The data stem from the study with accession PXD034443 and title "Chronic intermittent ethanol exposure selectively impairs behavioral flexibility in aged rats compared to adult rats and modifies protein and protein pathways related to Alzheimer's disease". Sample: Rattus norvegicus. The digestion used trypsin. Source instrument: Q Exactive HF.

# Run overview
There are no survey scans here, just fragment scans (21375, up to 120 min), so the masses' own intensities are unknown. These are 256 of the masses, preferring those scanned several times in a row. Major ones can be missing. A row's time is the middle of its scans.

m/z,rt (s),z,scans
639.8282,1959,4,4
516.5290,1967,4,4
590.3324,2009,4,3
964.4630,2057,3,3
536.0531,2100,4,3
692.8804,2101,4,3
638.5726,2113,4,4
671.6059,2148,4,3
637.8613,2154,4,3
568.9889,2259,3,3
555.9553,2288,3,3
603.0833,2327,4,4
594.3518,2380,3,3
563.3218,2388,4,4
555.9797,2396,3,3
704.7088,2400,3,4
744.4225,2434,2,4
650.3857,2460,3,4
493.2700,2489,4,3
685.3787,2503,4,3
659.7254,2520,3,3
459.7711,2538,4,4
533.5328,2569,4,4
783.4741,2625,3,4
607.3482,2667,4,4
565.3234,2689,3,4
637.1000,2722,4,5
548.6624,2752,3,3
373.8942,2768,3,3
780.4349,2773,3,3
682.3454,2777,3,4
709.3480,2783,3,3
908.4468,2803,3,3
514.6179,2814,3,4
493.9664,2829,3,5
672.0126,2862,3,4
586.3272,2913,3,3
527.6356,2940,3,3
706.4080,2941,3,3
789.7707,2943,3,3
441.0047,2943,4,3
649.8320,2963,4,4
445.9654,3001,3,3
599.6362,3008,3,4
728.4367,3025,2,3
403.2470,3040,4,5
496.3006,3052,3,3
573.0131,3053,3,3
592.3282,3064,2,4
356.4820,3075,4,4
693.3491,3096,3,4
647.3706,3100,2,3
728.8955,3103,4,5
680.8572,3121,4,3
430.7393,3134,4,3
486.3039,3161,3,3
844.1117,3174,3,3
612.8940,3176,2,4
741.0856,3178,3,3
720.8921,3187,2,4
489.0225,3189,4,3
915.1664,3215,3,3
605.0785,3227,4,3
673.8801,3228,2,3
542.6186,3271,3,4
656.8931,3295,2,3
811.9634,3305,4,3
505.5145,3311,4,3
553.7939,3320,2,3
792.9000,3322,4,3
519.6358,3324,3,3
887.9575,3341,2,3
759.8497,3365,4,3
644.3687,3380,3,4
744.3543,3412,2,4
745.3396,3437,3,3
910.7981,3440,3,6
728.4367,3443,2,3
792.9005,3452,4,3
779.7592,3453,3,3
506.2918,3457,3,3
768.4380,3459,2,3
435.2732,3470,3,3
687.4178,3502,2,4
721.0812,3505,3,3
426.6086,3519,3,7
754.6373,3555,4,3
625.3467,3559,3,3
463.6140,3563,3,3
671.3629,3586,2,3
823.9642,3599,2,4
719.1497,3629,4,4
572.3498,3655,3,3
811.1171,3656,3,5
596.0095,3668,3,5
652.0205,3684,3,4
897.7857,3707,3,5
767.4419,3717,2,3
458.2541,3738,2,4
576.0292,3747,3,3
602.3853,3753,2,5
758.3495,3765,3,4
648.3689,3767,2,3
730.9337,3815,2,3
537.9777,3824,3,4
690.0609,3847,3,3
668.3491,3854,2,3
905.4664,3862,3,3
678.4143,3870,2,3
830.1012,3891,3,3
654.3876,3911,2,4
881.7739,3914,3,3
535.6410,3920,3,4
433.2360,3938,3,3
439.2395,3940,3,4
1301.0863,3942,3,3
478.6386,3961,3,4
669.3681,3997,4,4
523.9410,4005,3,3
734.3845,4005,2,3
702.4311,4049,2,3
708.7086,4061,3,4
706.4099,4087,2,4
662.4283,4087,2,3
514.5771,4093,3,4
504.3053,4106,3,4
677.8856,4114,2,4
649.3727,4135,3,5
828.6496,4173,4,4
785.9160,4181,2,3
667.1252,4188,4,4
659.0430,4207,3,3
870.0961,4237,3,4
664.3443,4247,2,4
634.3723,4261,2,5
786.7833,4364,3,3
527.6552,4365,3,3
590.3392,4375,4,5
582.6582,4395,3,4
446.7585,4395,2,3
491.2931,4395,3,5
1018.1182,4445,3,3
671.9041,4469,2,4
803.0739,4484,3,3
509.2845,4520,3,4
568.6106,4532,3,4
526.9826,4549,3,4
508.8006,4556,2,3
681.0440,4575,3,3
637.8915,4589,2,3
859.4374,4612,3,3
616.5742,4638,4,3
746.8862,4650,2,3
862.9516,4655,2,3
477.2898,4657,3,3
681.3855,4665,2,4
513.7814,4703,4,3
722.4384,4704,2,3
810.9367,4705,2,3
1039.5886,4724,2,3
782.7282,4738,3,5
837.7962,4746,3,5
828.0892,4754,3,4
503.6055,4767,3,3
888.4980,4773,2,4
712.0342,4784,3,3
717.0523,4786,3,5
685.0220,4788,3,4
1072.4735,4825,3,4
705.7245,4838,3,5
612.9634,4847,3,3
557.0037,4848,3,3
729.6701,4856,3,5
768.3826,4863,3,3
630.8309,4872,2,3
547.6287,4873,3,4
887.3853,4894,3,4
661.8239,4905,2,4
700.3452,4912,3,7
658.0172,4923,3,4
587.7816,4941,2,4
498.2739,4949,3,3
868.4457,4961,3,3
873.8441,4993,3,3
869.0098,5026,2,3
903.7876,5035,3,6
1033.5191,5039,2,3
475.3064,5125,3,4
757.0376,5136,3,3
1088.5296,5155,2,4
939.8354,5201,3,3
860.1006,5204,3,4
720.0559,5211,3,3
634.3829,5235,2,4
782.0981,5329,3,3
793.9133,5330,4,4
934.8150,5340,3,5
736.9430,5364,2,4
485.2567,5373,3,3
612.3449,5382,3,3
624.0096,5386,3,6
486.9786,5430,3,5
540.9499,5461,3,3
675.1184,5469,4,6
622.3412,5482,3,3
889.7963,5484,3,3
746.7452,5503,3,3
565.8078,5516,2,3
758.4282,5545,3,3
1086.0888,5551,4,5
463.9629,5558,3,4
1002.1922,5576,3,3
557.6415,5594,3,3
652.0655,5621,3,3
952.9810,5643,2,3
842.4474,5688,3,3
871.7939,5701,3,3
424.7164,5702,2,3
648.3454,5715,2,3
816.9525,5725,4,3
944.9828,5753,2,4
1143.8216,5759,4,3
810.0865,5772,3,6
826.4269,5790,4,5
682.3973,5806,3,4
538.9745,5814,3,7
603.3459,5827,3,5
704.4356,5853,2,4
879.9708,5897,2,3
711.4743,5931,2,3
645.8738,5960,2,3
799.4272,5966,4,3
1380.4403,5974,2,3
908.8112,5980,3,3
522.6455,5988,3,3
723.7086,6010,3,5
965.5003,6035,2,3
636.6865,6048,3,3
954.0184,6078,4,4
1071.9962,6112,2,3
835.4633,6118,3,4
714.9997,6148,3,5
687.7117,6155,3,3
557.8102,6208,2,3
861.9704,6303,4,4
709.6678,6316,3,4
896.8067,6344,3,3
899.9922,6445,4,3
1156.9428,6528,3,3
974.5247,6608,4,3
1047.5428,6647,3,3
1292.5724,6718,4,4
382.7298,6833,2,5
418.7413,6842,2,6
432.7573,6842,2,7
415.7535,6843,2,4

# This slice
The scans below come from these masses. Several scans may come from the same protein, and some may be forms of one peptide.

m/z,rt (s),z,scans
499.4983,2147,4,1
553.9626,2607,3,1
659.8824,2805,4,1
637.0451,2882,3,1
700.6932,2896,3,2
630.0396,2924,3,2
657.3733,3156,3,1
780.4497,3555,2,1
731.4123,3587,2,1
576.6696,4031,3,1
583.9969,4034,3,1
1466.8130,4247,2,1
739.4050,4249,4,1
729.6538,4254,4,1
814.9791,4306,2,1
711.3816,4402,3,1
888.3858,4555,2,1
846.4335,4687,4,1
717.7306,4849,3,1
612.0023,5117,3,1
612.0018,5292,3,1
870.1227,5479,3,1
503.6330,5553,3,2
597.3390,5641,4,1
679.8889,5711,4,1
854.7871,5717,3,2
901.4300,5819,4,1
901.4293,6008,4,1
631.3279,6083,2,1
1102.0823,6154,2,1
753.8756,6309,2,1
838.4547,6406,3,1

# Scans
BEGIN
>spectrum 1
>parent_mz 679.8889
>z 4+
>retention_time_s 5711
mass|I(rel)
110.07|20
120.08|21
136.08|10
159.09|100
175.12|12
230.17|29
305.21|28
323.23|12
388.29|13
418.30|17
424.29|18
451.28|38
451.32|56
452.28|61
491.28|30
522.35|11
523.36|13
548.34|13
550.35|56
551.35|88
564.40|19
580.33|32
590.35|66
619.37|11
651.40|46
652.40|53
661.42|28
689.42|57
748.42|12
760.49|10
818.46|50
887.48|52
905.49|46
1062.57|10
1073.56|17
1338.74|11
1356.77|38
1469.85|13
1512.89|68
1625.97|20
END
Best hit: [TMTpro]-ADVVESWIGEK[TMTpro]ENSLK[TMTpro] - 0.99
Source protein: Spectrin alpha chain, non-erythrocytic 1 (Sptan1, P16086)
Peaks accounted for:
W immonium	159.09
intact tag	305.21
y1	451.32
b2	491.28
y2	564.40
b3	590.35
int. GEK[TMTpro]	619.37
a4	661.42
b4	689.42
b5	818.46
b6-H2O	887.48
b6	905.49
b7-H2O	1073.56
y8	1512.89
y9	1625.97

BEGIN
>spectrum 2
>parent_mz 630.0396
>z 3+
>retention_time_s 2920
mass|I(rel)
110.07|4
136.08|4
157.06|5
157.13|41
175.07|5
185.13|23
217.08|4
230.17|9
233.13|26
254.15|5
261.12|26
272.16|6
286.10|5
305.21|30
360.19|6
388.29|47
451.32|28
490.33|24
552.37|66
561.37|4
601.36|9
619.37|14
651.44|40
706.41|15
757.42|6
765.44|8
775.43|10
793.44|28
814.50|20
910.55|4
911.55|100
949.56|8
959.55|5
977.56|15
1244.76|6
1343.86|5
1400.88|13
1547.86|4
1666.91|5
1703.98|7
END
Best hit: ALSSEGK[TMTpro]PYVTK[TMTpro] - 0.99
Source protein: Spectrin alpha chain, non-erythrocytic 1 (Sptan1, P16086)
Peaks accounted for:
Y immonium	136.08
int. SS-H2O	157.06
a2	157.13
int. SS	175.07
b2	185.13
int. SE	217.08
int. PY-CO	233.13
b3-H2O	254.15
int. PY	261.12
b3	272.16
intact tag	305.21
int. PYV	360.19
y1	451.32
int. GK[TMTpro]	490.33
y2	552.37
int. EGK[TMTpro]-H2O	601.36
int. EGK[TMTpro]	619.37
y3	651.44
int. SEGK[TMTpro]	706.41
y4	814.50
y5	911.55
a7	949.56
b7-H2O	959.55
b7	977.56
y6	1343.86
y7	1400.88
y10	1703.98

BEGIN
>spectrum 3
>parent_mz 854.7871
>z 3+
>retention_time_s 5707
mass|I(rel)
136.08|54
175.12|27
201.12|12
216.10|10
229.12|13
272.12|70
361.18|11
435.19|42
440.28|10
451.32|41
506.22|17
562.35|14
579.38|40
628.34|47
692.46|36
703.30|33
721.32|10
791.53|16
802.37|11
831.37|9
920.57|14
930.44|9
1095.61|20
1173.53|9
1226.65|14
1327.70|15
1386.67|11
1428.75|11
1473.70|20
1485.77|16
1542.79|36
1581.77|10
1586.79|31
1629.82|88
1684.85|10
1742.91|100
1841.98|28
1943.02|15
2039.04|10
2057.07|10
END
Best hit: EAALTSEEVGADLEQVEVLQK[TMTpro] - 0.90
Source protein: Spectrin alpha chain, non-erythrocytic 1 (Sptan1, P16086)
Peaks accounted for:
b3	272.12
y1	451.32
y2-NH3	562.35
y2	579.38
y3	692.46
y4	791.53
b8	831.37
y5	920.57
b9	930.44
b12	1173.53

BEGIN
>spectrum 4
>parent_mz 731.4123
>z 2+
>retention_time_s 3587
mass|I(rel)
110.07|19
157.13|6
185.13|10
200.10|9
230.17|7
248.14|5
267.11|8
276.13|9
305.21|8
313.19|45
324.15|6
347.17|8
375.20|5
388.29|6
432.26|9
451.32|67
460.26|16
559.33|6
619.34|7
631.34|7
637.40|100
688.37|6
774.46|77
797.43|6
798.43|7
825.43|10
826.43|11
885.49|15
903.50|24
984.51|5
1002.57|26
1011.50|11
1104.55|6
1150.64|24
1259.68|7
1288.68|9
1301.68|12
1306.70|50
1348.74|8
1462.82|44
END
Best hit: LAQFVEHWK[TMTpro] - 0.99
Source protein: Spectrin alpha chain, non-erythrocytic 1 (Sptan1, P16086)
Peaks accounted for:
H immonium	110.07
a2	157.13
b2	185.13
int. AQ	200.10
int. QF-CO	248.14
int. EH	267.11
int. QF	276.13
intact tag	305.21
b3	313.19
int. HW	324.15
int. AQF	347.17
int. QFV	375.20
a4	432.26
y1	451.32
b4	460.26
b5	559.33
y2	637.40
b6	688.37
y3	774.46
a7	797.43
b7	825.43
y4-H2O	885.49
y4	903.50
y5	1002.57
b8	1011.50
y7-H2O	1259.68
y8	1348.74

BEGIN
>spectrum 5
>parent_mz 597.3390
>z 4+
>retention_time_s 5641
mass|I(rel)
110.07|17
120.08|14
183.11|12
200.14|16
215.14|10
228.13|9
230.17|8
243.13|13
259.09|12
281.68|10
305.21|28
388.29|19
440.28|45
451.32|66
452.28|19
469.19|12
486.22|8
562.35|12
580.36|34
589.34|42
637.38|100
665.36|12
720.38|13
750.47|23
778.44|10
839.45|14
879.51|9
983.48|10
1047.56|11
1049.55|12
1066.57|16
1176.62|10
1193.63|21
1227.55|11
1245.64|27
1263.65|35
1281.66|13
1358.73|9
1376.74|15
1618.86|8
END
Best hit: [TMTpro]-QVEELYQSLLELGEK[TMTpro] - 0.99
Source protein: Spectrin alpha chain, non-erythrocytic 1 (Sptan1, P16086)
Peaks accounted for:
int. EL-CO	215.14
int. EL	243.13
int. EE	259.09
y2-H2O^2	281.68
intact tag	305.21
y1	451.32
y2-H2O	562.35
y2	580.36
y3	637.38
y4	750.47
y5	879.51
b6-NH3	1049.55
b6	1066.57
b7-H2O	1176.62
b8-H2O	1263.65
b8	1281.66
b9-H2O	1376.74
b11-H2O	1618.86

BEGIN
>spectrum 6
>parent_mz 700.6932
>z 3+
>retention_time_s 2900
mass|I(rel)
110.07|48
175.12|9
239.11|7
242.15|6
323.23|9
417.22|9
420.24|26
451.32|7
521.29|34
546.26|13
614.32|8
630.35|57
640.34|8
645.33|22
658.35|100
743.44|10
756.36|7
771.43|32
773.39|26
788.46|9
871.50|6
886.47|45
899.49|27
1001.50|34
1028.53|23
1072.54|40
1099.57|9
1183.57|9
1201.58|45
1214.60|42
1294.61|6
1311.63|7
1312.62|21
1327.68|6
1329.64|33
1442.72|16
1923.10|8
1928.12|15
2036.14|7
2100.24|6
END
Best hit: [TMTpro]-DTHLQEADLQVEQNR - 0.99
Source protein: Rho GTPase-activating protein 10 (Arhgap10, A6IYL0)
Peaks accounted for:
H immonium	110.07
y1	175.12
int. TH	239.11
int. LQ	242.15
y3	417.22
b1	420.24
b2	521.29
y4	546.26
a3	630.35
b3-H2O	640.34
y5	645.33
b3	658.35
a4	743.44
y6-NH3	756.36
b4	771.43
y6	773.39
a5	871.50
y7	886.47
b5	899.49
y8	1001.50
b6	1028.53
y9	1072.54
b7	1099.57
y10-H2O	1183.57
y10	1201.58
b8	1214.60
y11-H2O	1311.63
y11-NH3	1312.62
b9	1327.68
y11	1329.64
y12	1442.72

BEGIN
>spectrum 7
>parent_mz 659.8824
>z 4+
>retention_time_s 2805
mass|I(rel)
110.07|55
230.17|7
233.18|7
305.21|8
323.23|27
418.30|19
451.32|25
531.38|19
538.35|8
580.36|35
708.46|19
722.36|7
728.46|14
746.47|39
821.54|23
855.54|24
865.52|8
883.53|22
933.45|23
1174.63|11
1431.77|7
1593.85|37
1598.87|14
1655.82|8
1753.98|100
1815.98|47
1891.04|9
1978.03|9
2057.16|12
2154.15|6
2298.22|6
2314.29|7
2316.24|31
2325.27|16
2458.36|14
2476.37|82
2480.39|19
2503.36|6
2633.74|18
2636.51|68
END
Best hit: [TMTpro]-LIQSHPESAEDLK[TMTpro]EK[TMTpro] - 0.90
Source protein: Spectrin alpha chain, non-erythrocytic 1 (Sptan1, P16086)
Peaks accounted for:
H immonium	110.07
intact tag	305.21
b1	418.30
y1	451.32
b2	531.38
y2	580.36
b4-H2O	728.46
b4	746.47
a5	855.54
b5-H2O	865.52
b5	883.53
y10	1753.98
y11	1891.04
b13	2057.16
precursor	2636.51

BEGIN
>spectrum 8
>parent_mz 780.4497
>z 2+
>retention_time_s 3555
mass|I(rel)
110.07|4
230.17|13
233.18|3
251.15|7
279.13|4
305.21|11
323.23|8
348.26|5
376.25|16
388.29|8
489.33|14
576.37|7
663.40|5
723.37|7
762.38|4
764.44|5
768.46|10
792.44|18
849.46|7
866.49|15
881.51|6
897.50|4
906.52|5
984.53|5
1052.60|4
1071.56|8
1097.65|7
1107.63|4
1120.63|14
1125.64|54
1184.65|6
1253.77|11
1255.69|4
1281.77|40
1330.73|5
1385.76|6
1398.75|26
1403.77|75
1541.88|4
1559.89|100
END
Best hit: [TMTpro]-ALSSEGK[TMTpro]PY - 0.99
Source protein: Spectrin alpha chain, non-erythrocytic 1 (Sptan1, P16086)
Peaks accounted for:
y2	279.13
intact tag	305.21
a1	348.26
b1	376.25
b2	489.33
b3	576.37
b4	663.40
a5	764.44
y4	768.46
b5	792.44
b6	849.46
y5	897.50
y6	984.53
y7	1071.56
y8	1184.65
a7	1253.77
b7	1281.77
precursor	1559.89

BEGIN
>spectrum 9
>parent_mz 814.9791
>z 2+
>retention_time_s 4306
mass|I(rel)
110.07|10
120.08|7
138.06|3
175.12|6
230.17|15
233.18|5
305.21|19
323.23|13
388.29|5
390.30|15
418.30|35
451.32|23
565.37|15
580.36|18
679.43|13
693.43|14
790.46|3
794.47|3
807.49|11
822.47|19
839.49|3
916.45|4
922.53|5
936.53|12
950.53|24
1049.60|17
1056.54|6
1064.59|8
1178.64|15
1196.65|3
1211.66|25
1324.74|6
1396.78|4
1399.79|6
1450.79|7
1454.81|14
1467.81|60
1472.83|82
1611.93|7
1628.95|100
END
Best hit: [TMTpro]-IFQEQVEK[TMTpro] - 0.99
Source protein: Nuclear receptor subfamily 2, group F, member 1 (Nr2f1, F2Z3S9)
Peaks accounted for:
F immonium	120.08
intact tag	305.21
a1	390.30
b1	418.30
y1	451.32
b2	565.37
y2	580.36
y3	679.43
b3	693.43
y4-NH3	790.46
a4	794.47
y4	807.49
b4	822.47
a5	922.53
y5	936.53
b5	950.53
b6	1049.60
y6	1064.59
b7	1178.64
y7	1211.66
precursor	1628.95

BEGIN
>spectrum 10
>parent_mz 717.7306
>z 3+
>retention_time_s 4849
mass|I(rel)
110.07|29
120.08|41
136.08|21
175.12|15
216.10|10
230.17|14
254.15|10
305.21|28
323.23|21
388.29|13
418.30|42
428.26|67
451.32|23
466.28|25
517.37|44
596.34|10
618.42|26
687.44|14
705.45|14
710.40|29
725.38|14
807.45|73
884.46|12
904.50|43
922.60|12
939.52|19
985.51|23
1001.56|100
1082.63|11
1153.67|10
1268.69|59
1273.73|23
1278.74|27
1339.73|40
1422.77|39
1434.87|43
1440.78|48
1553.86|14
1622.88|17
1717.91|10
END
Best hit: [TMTpro]-LVTSTQSEPPPPFPPPR - 0.99
Source protein: Inactive tyrosine-protein kinase PEAK1 (Peak1, D4A563)
Peaks accounted for:
F immonium	120.08
y1	175.12
int. QS	216.10
intact tag	305.21
b1	418.30
y4	466.28
b2	517.37
b3	618.42
b4-H2O	687.44
b4	705.45
y6	710.40
y7	807.45
y8	904.50
y9	1001.56

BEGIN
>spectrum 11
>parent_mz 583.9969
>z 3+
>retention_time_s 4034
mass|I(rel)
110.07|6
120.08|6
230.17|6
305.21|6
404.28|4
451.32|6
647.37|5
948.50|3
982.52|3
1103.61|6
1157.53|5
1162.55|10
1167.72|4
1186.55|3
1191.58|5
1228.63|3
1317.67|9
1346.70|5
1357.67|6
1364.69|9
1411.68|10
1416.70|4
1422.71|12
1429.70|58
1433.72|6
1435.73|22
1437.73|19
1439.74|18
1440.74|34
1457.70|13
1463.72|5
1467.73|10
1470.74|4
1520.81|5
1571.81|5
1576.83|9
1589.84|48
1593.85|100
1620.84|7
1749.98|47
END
Best hit: no confident match

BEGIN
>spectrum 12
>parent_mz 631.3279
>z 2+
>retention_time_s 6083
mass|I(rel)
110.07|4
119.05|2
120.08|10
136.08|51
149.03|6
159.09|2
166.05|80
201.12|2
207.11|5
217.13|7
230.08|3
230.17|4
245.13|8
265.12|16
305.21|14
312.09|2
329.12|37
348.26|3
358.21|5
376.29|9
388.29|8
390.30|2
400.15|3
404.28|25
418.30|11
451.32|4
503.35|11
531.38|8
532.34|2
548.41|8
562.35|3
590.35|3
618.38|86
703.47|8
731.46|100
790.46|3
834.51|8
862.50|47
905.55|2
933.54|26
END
Best hit: [TMTpro]-VVDLMAYM[Oxidation] - 0.99
Source protein: Glyceraldehyde-3-phosphate dehydrogenase (Gapdh, P04797)
Peaks accounted for:
Y immonium	136.08
y1	166.05
y2-CH4SO	265.12
intact tag	305.21
y2	329.12
a1	376.29
y3	400.15
b1	404.28
b2	503.35
b3	618.38
a4	703.47
b4	731.46
a5	834.51
b5	862.50
a6	905.55
b6	933.54

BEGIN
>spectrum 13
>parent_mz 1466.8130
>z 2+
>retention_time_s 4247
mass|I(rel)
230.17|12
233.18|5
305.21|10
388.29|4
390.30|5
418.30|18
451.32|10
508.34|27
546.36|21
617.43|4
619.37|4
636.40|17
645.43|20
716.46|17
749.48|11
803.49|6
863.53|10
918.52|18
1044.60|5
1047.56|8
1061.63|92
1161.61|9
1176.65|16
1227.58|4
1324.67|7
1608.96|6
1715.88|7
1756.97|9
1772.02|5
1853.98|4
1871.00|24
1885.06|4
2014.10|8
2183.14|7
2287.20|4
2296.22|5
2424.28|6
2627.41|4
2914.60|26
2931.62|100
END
Best hit: [TMTpro]-LQVASDENYK[TMTpro]DPTNLQGK[TMTpro] - 0.99
Source protein: Spectrin alpha chain, non-erythrocytic 1 (Sptan1, P16086)
Peaks accounted for:
intact tag	305.21
a1	390.30
b1	418.30
y1	451.32
y2	508.34
b2	546.36
a3	617.43
y3-NH3	619.37
y3	636.40
b3	645.43
b4	716.46
y4	749.48
b5	803.49
y5	863.53
b6	918.52
y7-NH3	1044.60
b7	1047.56
y7	1061.63
b8	1161.61
y8	1176.65
b9	1324.67
y9	1608.96
b10	1756.97
y10	1772.02
b11-H2O	1853.98

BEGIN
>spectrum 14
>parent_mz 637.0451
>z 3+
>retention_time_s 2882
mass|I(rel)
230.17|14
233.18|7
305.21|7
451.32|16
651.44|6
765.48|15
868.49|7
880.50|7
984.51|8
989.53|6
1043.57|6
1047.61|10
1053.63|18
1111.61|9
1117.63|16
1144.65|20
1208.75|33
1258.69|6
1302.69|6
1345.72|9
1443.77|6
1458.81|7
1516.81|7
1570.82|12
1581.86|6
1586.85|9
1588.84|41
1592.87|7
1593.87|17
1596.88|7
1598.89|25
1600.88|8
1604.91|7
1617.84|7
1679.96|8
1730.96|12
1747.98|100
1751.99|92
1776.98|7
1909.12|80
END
Best hit: [TMTpro]-EK[TMTpro]YDNSLK[TMTpro] - 0.90
Source protein: Glyceraldehyde-3-phosphate dehydrogenase (Gapdh, P04797)
Peaks accounted for:
intact tag	305.21
y1	451.32
y3	651.44
y4	765.48
y5	880.50
y6	1043.57
b4	1144.65
b5	1258.69
b6	1345.72
b7	1458.81
precursor	1909.12

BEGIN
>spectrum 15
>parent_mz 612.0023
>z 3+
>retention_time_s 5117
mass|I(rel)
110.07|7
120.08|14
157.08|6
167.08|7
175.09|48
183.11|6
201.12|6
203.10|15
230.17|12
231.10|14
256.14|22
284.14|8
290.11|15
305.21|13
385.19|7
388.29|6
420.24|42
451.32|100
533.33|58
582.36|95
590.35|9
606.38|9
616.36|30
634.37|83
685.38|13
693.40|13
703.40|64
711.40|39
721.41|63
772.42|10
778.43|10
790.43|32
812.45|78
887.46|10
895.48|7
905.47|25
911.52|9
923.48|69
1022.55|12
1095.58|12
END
Best hit: [TMTpro]-DLTSW[Oxidation]VTEMK[TMTpro] - 0.90
Source protein: Spectrin alpha chain, non-erythrocytic 1 (Sptan1, P16086)
Peaks accounted for:
int. VT-H2O	183.11
int. VT	201.12
int. TE-CO	203.10
int. TE	231.10
int. SW[Oxidation]	290.11
intact tag	305.21
b1	420.24
y1	451.32
b2	533.33
y2	582.36
a3	606.38
b3-H2O	616.36
b3	634.37
b4-H2O	703.40
y3	711.40
b4	721.41
y4	812.45
a5	895.48
b5-H2O	905.47
y5	911.52
b5	923.48
b6	1022.55
y6-H2O	1095.58

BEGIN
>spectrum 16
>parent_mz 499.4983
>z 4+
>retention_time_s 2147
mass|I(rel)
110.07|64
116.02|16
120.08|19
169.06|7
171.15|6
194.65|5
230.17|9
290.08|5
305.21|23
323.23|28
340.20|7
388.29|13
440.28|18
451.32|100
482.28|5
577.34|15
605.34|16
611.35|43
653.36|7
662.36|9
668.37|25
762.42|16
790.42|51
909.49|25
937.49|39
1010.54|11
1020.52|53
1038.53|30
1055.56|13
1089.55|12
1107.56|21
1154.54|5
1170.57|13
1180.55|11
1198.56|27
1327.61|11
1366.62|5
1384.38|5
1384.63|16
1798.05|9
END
Best hit: [TMTpro]-HYGQFTC[Carbamidomethyl]EGC[Carbamidomethyl]K[TMTpro] - 0.99
Source protein: Nuclear receptor subfamily 2, group F, member 1 (Nr2f1, F2Z3S9)
Peaks accounted for:
H immonium	110.07
F immonium	120.08
int. C[Carbamidomethyl]E	290.08
intact tag	305.21
y1	451.32
a2	577.34
b2	605.34
y2	611.35
b3	662.36
y3	668.37
a4	762.42
b4	790.42
a5	909.49
b5	937.49
a6	1010.54
b6-H2O	1020.52
b6	1038.53
a7	1170.57
b7-H2O	1180.55
b7	1198.56
b8	1327.61
b9-H2O	1366.62
b9	1384.63

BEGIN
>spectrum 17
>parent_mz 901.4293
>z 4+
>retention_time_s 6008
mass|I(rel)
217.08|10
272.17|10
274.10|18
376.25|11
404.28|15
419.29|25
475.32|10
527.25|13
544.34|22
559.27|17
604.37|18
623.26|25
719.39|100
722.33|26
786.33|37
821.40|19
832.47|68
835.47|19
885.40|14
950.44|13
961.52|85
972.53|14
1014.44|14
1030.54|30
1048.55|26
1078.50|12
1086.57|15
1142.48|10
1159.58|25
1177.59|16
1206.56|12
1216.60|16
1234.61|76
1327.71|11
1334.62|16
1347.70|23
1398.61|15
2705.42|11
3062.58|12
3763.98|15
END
Best hit: [TMTpro]-VAEDLESEGLMAEEVQAVQQQEVYGM[Oxidation]M[Oxidation]PR - 0.99
Source protein: Spectrin alpha chain, non-erythrocytic 1 (Sptan1, P16086)
Peaks accounted for:
int. ES	217.08
y2	272.17
int. SEG	274.10
b1	404.28
b2	475.32
y5-CH4SO	559.27
b3	604.37
y5	623.26
b4	719.39
y6-CH4SO	722.33
y6	786.33
y7-CH4SO	821.40
b5	832.47
y7	885.40
y8-CH4SO	950.44
b6	961.52
y8	1014.44
b7-H2O	1030.54
b7	1048.55
y9-CH4SO	1078.50
b8-H2O	1159.58
b8	1177.59
y10-CH4SO	1206.56
b9-H2O	1216.60
b9	1234.61
y11-CH4SO	1334.62
b10	1347.70
y11	1398.61

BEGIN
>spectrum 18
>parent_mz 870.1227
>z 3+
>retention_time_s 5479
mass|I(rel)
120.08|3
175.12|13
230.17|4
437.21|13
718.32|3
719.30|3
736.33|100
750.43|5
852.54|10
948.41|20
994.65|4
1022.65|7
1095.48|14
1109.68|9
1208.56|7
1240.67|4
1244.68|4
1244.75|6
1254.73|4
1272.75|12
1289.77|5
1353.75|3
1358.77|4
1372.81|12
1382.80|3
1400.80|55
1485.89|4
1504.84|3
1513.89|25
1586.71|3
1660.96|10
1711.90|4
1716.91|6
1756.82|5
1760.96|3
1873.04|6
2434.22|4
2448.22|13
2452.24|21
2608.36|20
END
Best hit: [TMTpro]-K[TMTpro]DGLSYQIFPDPSDFDR - 0.99
Source protein: Protein LBH (Lbh, A0ABK0LJW8)
Peaks accounted for:
F immonium	120.08
y1	175.12
y3	437.21
y6-H2O	718.32
y6-NH3	719.30
y6	736.33
b2	852.54
y8	948.41
a4	994.65
b4	1022.65
y9	1095.48
b5	1109.68
y10	1208.56
a6	1244.75
b6-H2O	1254.73
b6	1272.75
a7	1372.81
b7-H2O	1382.80
b7	1400.80
a8	1485.89
b8	1513.89
y13	1586.71
b9	1660.96
y15	1756.82
b11	1873.04
precursor	2608.36

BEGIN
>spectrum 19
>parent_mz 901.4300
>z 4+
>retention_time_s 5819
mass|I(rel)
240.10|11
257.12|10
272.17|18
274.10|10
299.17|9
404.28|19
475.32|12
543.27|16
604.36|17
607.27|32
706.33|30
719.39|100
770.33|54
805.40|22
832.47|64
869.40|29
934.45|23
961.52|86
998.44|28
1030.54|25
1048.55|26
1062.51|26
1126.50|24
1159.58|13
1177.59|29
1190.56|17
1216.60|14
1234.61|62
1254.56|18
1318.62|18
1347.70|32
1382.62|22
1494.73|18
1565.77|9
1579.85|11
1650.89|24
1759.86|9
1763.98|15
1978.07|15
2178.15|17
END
The same precursor as scan 17, but 3 min earlier. A modification may sit on another residue here, which would move the fragments between the two sites. Shared peaks include scan 17's b4, b5, b6, b7, b8, b9, b10 and y2.
Best hit: [TMTpro]-VAEDLESEGLM[Oxidation]AEEVQAVQQQEVYGMM[Oxidation]PR - 0.60; [TMTpro]-VAEDLESEGLM[Oxidation]AEEVQAVQQQEVYGM[Oxidation]MPR - 0.40
Too few site-determining ions to place the modification firmly.
Source protein: Spectrin alpha chain, non-erythrocytic 1 (Sptan1, P16086)
Peaks accounted for under the best match:
int. QQ	257.12
y2	272.17
int. SEG	274.10
int. VQA	299.17
b1	404.28
b2	475.32
y5-CH4SO	543.27
b3	604.36
y5	607.27
y6-CH4SO	706.33
b4	719.39
y6	770.33
y7-CH4SO	805.40
b5	832.47
y7	869.40
y8-CH4SO	934.45
b6	961.52
y8	998.44
b7-H2O	1030.54
b7	1048.55
y9-CH4SO	1062.51
y9	1126.50
b8-H2O	1159.58
b8	1177.59
y10-CH4SO	1190.56
b9-H2O	1216.60
b9	1234.61
y10	1254.56
y11-CH4SO	1318.62
b10	1347.70
y11	1382.62
b11	1494.73
b12	1565.77
b14-CH4SO	1759.86

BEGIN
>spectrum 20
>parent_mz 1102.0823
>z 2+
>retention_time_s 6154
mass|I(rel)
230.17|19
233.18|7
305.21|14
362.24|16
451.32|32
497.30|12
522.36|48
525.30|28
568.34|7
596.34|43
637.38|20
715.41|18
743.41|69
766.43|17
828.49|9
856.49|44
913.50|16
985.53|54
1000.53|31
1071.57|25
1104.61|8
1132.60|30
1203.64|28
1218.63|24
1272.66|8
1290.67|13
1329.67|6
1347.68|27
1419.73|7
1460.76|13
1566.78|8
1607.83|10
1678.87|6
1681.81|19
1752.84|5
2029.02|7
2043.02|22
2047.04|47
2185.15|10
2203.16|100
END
Best hit: [TMTpro]-GYAFIEFASFEDAK[TMTpro] - 0.99
Source protein: Nucleolin (Ncl, P13383)
Peaks accounted for:
intact tag	305.21
b1	362.24
y1	451.32
a2	497.30
y2	522.36
b2	525.30
a3	568.34
b3	596.34
y3	637.38
a4	715.41
b4	743.41
y4	766.43
a5	828.49
b5	856.49
y5	913.50
b6	985.53
y6	1000.53
y7	1071.57
a7	1104.61
b7	1132.60
b8	1203.64
y8	1218.63
b9-H2O	1272.66
b9	1290.67
y9-H2O	1329.67
y9	1347.68
b10-H2O	1419.73
y10	1460.76
b11	1566.78
y11	1607.83
y12	1678.87
b12	1681.81
b13	1752.84
precursor	2203.16

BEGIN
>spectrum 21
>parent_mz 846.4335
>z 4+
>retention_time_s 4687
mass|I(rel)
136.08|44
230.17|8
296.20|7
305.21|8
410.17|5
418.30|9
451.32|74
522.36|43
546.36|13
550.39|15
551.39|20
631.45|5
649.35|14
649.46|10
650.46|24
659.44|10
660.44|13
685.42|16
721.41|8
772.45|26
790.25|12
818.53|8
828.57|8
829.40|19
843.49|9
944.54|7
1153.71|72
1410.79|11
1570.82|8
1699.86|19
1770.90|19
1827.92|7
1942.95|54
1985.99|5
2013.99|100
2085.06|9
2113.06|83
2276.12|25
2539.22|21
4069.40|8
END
Best hit: [TMTpro]-LTSDK[TMTpro]PC[Carbamidomethyl]C[Carbamidomethyl]EAGDAVYYTASYAK[TMTpro] - 0.99
Source protein: Inactive tyrosine-protein kinase PEAK1 (Peak1, D4A563)
Peaks accounted for:
Y immonium	136.08
intact tag	305.21
b1	418.30
y1	451.32
y2	522.36
y3	685.42
b4	721.41
y4	772.45
y5	843.49
y6	944.54
b5	1153.71
b7	1410.79
b8	1570.82
b9	1699.86
b10	1770.90
b11	1827.92
b12	1942.95
a13	1985.99
b13	2013.99
a14	2085.06
b14	2113.06
b15	2276.12

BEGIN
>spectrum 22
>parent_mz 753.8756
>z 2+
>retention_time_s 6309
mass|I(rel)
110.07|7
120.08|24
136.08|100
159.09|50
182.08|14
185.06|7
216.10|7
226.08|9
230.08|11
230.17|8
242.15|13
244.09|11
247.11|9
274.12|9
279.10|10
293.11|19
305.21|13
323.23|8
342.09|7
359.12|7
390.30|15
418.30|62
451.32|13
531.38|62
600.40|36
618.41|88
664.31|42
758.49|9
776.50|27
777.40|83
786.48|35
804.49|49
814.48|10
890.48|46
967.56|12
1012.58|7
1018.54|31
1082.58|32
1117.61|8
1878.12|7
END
Best hit: [TMTpro]-LISWYDNEY - 0.99
Source protein: Glyceraldehyde-3-phosphate dehydrogenase (Gapdh, P04797)
Peaks accounted for:
Y immonium	136.08
W immonium	159.09
y1	182.08
int. NE-CO	216.10
int. NE-H2O	226.08
int. DN	230.08
int. NE	244.09
int. SW	274.12
int. YD	279.10
y2-H2O	293.11
intact tag	305.21
int. DNE	359.12
a1	390.30
b1	418.30
b2	531.38
b3-H2O	600.40
b3	618.41
a4	776.50
b4-H2O	786.48
b4	804.49
b5	967.56
b6	1082.58

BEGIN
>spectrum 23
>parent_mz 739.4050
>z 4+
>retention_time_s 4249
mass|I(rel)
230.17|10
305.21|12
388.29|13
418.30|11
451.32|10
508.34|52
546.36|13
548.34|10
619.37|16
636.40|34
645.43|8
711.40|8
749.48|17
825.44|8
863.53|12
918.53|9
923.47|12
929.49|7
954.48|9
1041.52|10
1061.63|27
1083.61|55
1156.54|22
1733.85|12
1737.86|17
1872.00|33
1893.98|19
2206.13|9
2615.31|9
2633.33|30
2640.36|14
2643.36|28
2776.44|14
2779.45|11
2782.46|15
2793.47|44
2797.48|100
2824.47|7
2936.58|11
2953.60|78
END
Relative to scan 13, the neutral mass is about 21.98 Da heavier. Recurring here: scan 13's b3, b6, y1, y2, y3, y4, y5 and y7.
Best hit: [TMTpro]-LQVASDENYK[TMTpro]DPTNLQGK[TMTpro] + a sodium ion in place of a proton (+21.982 Da) (site open) - 0.90
Source protein: Spectrin alpha chain, non-erythrocytic 1 (Sptan1, P16086)
Peaks accounted for:
intact tag	305.21
b1	418.30
y1	451.32
y2	508.34
b2	546.36
y3-NH3	619.37
y3	636.40
b3	645.43
y4	749.48
y5	863.53
b6	918.53
y7	1061.63
b11	1893.98
b14	2206.13

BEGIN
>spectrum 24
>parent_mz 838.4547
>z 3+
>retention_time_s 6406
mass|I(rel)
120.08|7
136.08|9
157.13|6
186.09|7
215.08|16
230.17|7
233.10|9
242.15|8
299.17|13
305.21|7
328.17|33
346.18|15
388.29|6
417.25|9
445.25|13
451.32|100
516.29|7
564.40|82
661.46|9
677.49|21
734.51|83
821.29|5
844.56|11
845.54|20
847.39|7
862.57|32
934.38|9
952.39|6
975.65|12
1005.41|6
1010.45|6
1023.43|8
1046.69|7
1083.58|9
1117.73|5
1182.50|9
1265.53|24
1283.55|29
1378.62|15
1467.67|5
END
Best hit: MTLVASEDYGDTLAAIQGLLK[TMTpro] - 0.99
Source protein: Spectrin alpha chain, non-erythrocytic 1 (Sptan1, P16086)
Peaks accounted for:
Y immonium	136.08
int. QG	186.09
b2-H2O	215.08
b2	233.10
int. IQ	242.15
int. IQG	299.17
intact tag	305.21
b3-H2O	328.17
b3	346.18
a4	417.25
b4	445.25
y1	451.32
b5	516.29
y2	564.40
y3	677.49
y4	734.51
y5-NH3	845.54
b8	847.39
y5	862.57
y6	975.65
b9	1010.45
y7	1046.69
y8	1117.73
b11	1182.50
b12-H2O	1265.53
b12	1283.55
b13-H2O	1378.62
b14	1467.67

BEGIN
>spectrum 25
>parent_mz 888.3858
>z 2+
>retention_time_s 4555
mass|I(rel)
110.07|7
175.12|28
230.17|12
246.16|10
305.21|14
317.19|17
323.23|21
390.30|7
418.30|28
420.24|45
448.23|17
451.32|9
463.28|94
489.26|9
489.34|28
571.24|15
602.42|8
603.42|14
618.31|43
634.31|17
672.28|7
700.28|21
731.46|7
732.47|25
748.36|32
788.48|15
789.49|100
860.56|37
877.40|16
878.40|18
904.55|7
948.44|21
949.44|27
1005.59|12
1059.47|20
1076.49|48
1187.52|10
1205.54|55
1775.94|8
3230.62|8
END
Best hit: [TMTpro]-DC[Trioxidation]EQAENWMAAR - 0.90
Source protein: Spectrin alpha chain, non-erythrocytic 1 (Sptan1, P16086)
Peaks accounted for:
y1	175.12
y2	246.16
intact tag	305.21
y3	317.19
b1	420.24
y4	448.23
b2	571.24
y5	634.31
a3	672.28
b3	700.28
y6	748.36
y7	877.40
y7 iso1	878.40
y8	948.44
y9-NH3	1059.47
y9	1076.49
y10-H2O	1187.52
y10	1205.54

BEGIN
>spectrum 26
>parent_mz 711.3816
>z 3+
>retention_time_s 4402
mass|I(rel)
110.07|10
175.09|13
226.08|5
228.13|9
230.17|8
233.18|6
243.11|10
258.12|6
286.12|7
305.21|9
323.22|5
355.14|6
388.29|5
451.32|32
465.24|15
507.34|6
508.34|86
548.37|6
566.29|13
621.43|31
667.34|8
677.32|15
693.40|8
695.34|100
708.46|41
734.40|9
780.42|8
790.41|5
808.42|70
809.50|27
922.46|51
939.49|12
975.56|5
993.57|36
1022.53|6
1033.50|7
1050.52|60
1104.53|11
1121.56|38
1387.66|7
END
Best hit: [TMTpro]-C[Carbamidomethyl]TELNQAW[Oxidation]TSLGK[TMTpro] - 0.90
Source protein: Spectrin alpha chain, non-erythrocytic 1 (Sptan1, P16086)
Peaks accounted for:
int. LN	228.13
int. NQ	243.11
intact tag	305.21
y1	451.32
b1	465.24
y2	508.34
b2	566.29
y3	621.43
a3	667.34
b3-H2O	677.32
b3	695.34
y4	708.46
a4	780.42
b4-H2O	790.41
b4	808.42
y5	809.50
b5	922.46
y6-H2O	993.57
a6	1022.53
b6-NH3	1033.50
b6	1050.52
b7-NH3	1104.53
b7	1121.56

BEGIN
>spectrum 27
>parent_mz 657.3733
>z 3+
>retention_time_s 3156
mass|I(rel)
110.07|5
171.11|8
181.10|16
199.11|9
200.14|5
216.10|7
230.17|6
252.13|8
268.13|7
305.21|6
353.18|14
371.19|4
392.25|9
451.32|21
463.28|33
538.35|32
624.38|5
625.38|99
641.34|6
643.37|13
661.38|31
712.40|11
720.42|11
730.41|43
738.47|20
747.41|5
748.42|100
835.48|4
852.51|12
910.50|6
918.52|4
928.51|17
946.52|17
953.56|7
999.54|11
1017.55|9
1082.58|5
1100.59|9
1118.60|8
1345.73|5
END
Best hit: [TMTpro]-SAPTSPTATNISSK[TMTpro] - 0.99
Source protein: Inactive tyrosine-protein kinase PEAK1 (Peak1, D4A563)
Peaks accounted for:
int. PT-CO	171.11
int. PT-H2O	181.10
int. PT	199.11
int. TN	216.10
intact tag	305.21
int. PTAT	371.19
b1	392.25
y1	451.32
b2	463.28
y2	538.35
y3	625.38
b4-H2O	643.37
b4	661.38
a5	720.42
b5-H2O	730.41
y4	738.47
b5	748.42
y5-NH3	835.48
y5	852.51
a7	918.52
b7-H2O	928.51
b7	946.52
y6	953.56
b8-H2O	999.54
b8	1017.55
b9-H2O	1100.59
b9	1118.60
b11	1345.73

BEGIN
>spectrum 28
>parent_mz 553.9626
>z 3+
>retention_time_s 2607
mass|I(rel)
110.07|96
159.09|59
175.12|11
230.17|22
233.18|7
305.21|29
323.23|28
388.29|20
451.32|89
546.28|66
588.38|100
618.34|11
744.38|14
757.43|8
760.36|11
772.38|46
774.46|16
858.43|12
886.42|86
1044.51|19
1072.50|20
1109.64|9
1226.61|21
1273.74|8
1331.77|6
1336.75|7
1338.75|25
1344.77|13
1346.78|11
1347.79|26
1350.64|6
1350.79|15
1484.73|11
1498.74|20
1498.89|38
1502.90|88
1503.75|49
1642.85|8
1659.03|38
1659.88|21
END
Best hit: none found

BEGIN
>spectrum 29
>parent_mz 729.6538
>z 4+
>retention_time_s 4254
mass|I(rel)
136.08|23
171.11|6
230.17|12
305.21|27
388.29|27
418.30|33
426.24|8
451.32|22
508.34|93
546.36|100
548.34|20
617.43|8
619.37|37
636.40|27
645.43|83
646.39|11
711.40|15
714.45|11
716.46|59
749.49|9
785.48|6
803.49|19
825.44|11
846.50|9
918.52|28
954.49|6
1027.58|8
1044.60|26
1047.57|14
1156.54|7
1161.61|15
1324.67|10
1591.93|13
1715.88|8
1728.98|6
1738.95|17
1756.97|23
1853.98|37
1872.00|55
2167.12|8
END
Compared with scan 13, the neutral mass is about 17.03 Da lighter. Recurring here: scan 13's b7, b8, b9, b10, y1, y2, y3 and y4. Moved by the same mass: scan 13's y5 to 846.50, y7 to 1044.60, y9 to 1591.93.
Best hit: [TMTpro]-LQVASDENYK[TMTpro]DPTN[Ammonia-loss]LQGK[TMTpro] - 0.75
Source protein: Spectrin alpha chain, non-erythrocytic 1 (Sptan1, P16086), if the peptide is right
Peaks accounted for:
Y immonium	136.08
int. VA	171.11
intact tag	305.21
b1	418.30
y1	451.32
y2	508.34
b2	546.36
int. K[TMTpro]D	548.34
a3	617.43
y3-NH3	619.37
y3	636.40
b3	645.43
int. YK[TMTpro]D	711.40
b4	716.46
y4	749.49
b5-H2O	785.48
b5	803.49
int. NYK[TMTpro]D	825.44
y5	846.50
b6	918.52
y7-NH3	1027.58
y7	1044.60
b7	1047.57
b8	1161.61
b9	1324.67
y9	1591.93
a10	1728.98
b10-H2O	1738.95
b10	1756.97
b11-H2O	1853.98
b11	1872.00
b14	2167.12

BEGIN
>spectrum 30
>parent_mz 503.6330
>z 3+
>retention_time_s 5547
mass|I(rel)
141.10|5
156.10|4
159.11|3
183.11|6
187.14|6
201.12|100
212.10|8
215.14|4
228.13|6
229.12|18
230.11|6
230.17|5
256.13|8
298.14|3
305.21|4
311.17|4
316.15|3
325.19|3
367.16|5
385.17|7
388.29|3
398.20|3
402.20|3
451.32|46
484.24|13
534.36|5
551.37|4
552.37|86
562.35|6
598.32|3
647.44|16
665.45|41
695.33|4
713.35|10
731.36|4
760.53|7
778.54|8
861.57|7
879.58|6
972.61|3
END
Best hit: DLSSVQTLLTK[TMTpro] - 0.99
Source protein: Spectrin alpha chain, non-erythrocytic 1 (Sptan1, P16086)
Peaks accounted for:
int. TL-CO	187.14
a2	201.12
int. QT-H2O	212.10
int. TL	215.14
int. VQ	228.13
b2	229.12
int. QT	230.11
b3-H2O	298.14
intact tag	305.21
b3	316.15
b4-H2O	385.17
int. SSVQ	402.20
y1	451.32
b5-H2O	484.24
y2-H2O	534.36
y2	552.37
y3-H2O	647.44
y3	665.45
b7-H2O	713.35
b7	731.36
y4-H2O	760.53
y4	778.54
y5-H2O	861.57
y5	879.58

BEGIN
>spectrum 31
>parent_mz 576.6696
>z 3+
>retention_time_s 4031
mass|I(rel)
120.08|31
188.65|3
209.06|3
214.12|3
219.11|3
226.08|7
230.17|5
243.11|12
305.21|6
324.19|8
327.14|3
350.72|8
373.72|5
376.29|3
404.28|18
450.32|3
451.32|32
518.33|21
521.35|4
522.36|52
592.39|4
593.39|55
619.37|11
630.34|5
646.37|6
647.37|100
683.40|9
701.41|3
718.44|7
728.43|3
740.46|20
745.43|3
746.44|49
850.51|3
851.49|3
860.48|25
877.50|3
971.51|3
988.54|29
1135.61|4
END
Best hit: [TMTpro]-VNEVNQFAAK[TMTpro] - 0.99
Source protein: Spectrin alpha chain, non-erythrocytic 1 (Sptan1, P16086)
Peaks accounted for:
F immonium	120.08
int. VN	214.12
int. FA	219.11
int. NQ	243.11
intact tag	305.21
a1	376.29
b1	404.28
y1	451.32
b2	518.33
y2	522.36
y3	593.39
a3	619.37
b3-NH3	630.34
b3	647.37
a4	718.44
b4-H2O	728.43
y4	740.46
b4	746.44
y5-NH3	851.49
b5	860.48
b6-NH3	971.51
b6	988.54
b7	1135.61

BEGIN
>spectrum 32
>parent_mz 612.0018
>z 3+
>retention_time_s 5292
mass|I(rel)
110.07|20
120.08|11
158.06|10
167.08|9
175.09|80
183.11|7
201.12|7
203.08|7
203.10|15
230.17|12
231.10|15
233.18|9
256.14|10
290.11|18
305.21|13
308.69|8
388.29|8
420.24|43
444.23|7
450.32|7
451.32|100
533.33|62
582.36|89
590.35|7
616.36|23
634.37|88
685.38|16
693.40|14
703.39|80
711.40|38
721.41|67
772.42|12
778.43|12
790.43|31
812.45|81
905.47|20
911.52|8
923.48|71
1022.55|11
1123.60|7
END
Same precursor as scan 15, but 3 min later. The peaks in common include scan 15's b4, b5, b6, y1, y2, y3, y4 and y5.
Best hit: [TMTpro]-DLTSW[Oxidation]VTEMK[TMTpro] - 0.90
Source protein: Spectrin alpha chain, non-erythrocytic 1 (Sptan1, P16086)
Peaks accounted for:
int. VT-H2O	183.11
int. VT	201.12
int. TE-CO	203.10
int. TE	231.10
int. SW[Oxidation]	290.11
intact tag	305.21
b1	420.24
y1	451.32
b2	533.33
y2	582.36
b3-H2O	616.36
b3	634.37
y3-H2O	693.40
b4-H2O	703.39
y3	711.40
b4	721.41
y4	812.45
b5-H2O	905.47
y5	911.52
b5	923.48
b6	1022.55
b7	1123.60

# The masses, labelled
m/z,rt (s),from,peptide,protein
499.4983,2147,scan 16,[TMTpro]-HYGQFTC[Carbamidomethyl]EGC[Carbamidomethyl]K[TMTpro],Nr2f1
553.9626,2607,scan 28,unlabelled,-
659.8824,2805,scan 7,[TMTpro]-LIQSHPESAEDLK[TMTpro]EK[TMTpro],Sptan1
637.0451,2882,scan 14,[TMTpro]-EK[TMTpro]YDNSLK[TMTpro],Gapdh
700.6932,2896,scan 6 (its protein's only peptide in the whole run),[TMTpro]-DTHLQEADLQVEQNR,Arhgap10 (rests on one peptide)
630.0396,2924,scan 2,ALSSEGK[TMTpro]PYVTK[TMTpro],Sptan1
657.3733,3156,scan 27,[TMTpro]-SAPTSPTATNISSK[TMTpro],Peak1
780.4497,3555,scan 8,[TMTpro]-ALSSEGK[TMTpro]PY,Sptan1
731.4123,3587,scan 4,LAQFVEHWK[TMTpro],Sptan1
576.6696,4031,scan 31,[TMTpro]-VNEVNQFAAK[TMTpro],Sptan1
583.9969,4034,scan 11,unlabelled,-
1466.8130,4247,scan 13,[TMTpro]-LQVASDENYK[TMTpro]DPTNLQGK[TMTpro],Sptan1
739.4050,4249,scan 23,[TMTpro]-LQVASDENYK[TMTpro]DPTNLQGK[TMTpro] + a sodium ion in place of a proton (+21.982 Da) (site open),Sptan1
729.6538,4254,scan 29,[TMTpro]-LQVASDENYK[TMTpro]DPTN[Ammonia-loss]LQGK[TMTpro] (uncertain),"Sptan1, if the peptide is right"
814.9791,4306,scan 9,[TMTpro]-IFQEQVEK[TMTpro],Nr2f1
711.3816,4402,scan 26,[TMTpro]-C[Carbamidomethyl]TELNQAW[Oxidation]TSLGK[TMTpro],Sptan1
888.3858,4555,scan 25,[TMTpro]-DC[Trioxidation]EQAENWMAAR,Sptan1
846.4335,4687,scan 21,[TMTpro]-LTSDK[TMTpro]PC[Carbamidomethyl]C[Carbamidomethyl]EAGDAVYYTASYAK[TMTpro],Peak1
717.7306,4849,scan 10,[TMTpro]-LVTSTQSEPPPPFPPPR,Peak1
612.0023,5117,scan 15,[TMTpro]-DLTSW[Oxidation]VTEMK[TMTpro],Sptan1
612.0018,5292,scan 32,[TMTpro]-DLTSW[Oxidation]VTEMK[TMTpro],Sptan1
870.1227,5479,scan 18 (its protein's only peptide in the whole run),[TMTpro]-K[TMTpro]DGLSYQIFPDPSDFDR,Lbh (rests on one peptide)
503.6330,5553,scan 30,DLSSVQTLLTK[TMTpro],Sptan1
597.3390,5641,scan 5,[TMTpro]-QVEELYQSLLELGEK[TMTpro],Sptan1
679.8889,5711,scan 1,[TMTpro]-ADVVESWIGEK[TMTpro]ENSLK[TMTpro],Sptan1
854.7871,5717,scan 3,EAALTSEEVGADLEQVEVLQK[TMTpro],Sptan1
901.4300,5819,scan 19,[TMTpro]-VAEDLESEGLM[Oxidation]AEEVQAVQQQEVYGMM[Oxidation]PR (site uncertain),Sptan1
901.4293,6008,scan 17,[TMTpro]-VAEDLESEGLMAEEVQAVQQQEVYGM[Oxidation]M[Oxidation]PR,Sptan1
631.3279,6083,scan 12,[TMTpro]-VVDLMAYM[Oxidation],Gapdh
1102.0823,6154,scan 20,[TMTpro]-GYAFIEFASFEDAK[TMTpro],Ncl
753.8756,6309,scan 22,[TMTpro]-LISWYDNEY,Gapdh
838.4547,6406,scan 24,MTLVASEDYGDTLAAIQGLLK[TMTpro],Sptan1

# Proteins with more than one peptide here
- Scans 1, 2, 3, 4, 5, 7, 8, 13, 15, 17, 19, 23, 24, 25, 26, 30, 31 and 32: 15 peptides of Spectrin alpha chain, non-erythrocytic 1 (Sptan1, P16086). These scans cover residues 64-81, 205-214, 372-381, 1068-1082, 1111-1131, 1153-1181, 1299-1326, 1453-1464, 1845-1853, 1890-1910, 1985-2000, 2007-2017 and 2415-2426 of its 2472 residues. Scan 29 may belong here too.
- Scans 9 and 16: 2 peptides of Nuclear receptor subfamily 2, group F, member 1 (Nr2f1, F2Z3S9). These scans cover residues 94-104 and 298-305 of its 420 residues.
- Scans 10, 21 and 27: 3 peptides of Inactive tyrosine-protein kinase PEAK1 (Peak1, D4A563). These scans cover residues 564-577, 855-871 and 1316-1337 of its 1733 residues.
- Scans 12, 14 and 22: 3 peptides of Glyceraldehyde-3-phosphate dehydrogenase (Gapdh, P04797). These scans cover residues 136-143, 308-316 and 322-329 of its 333 residues.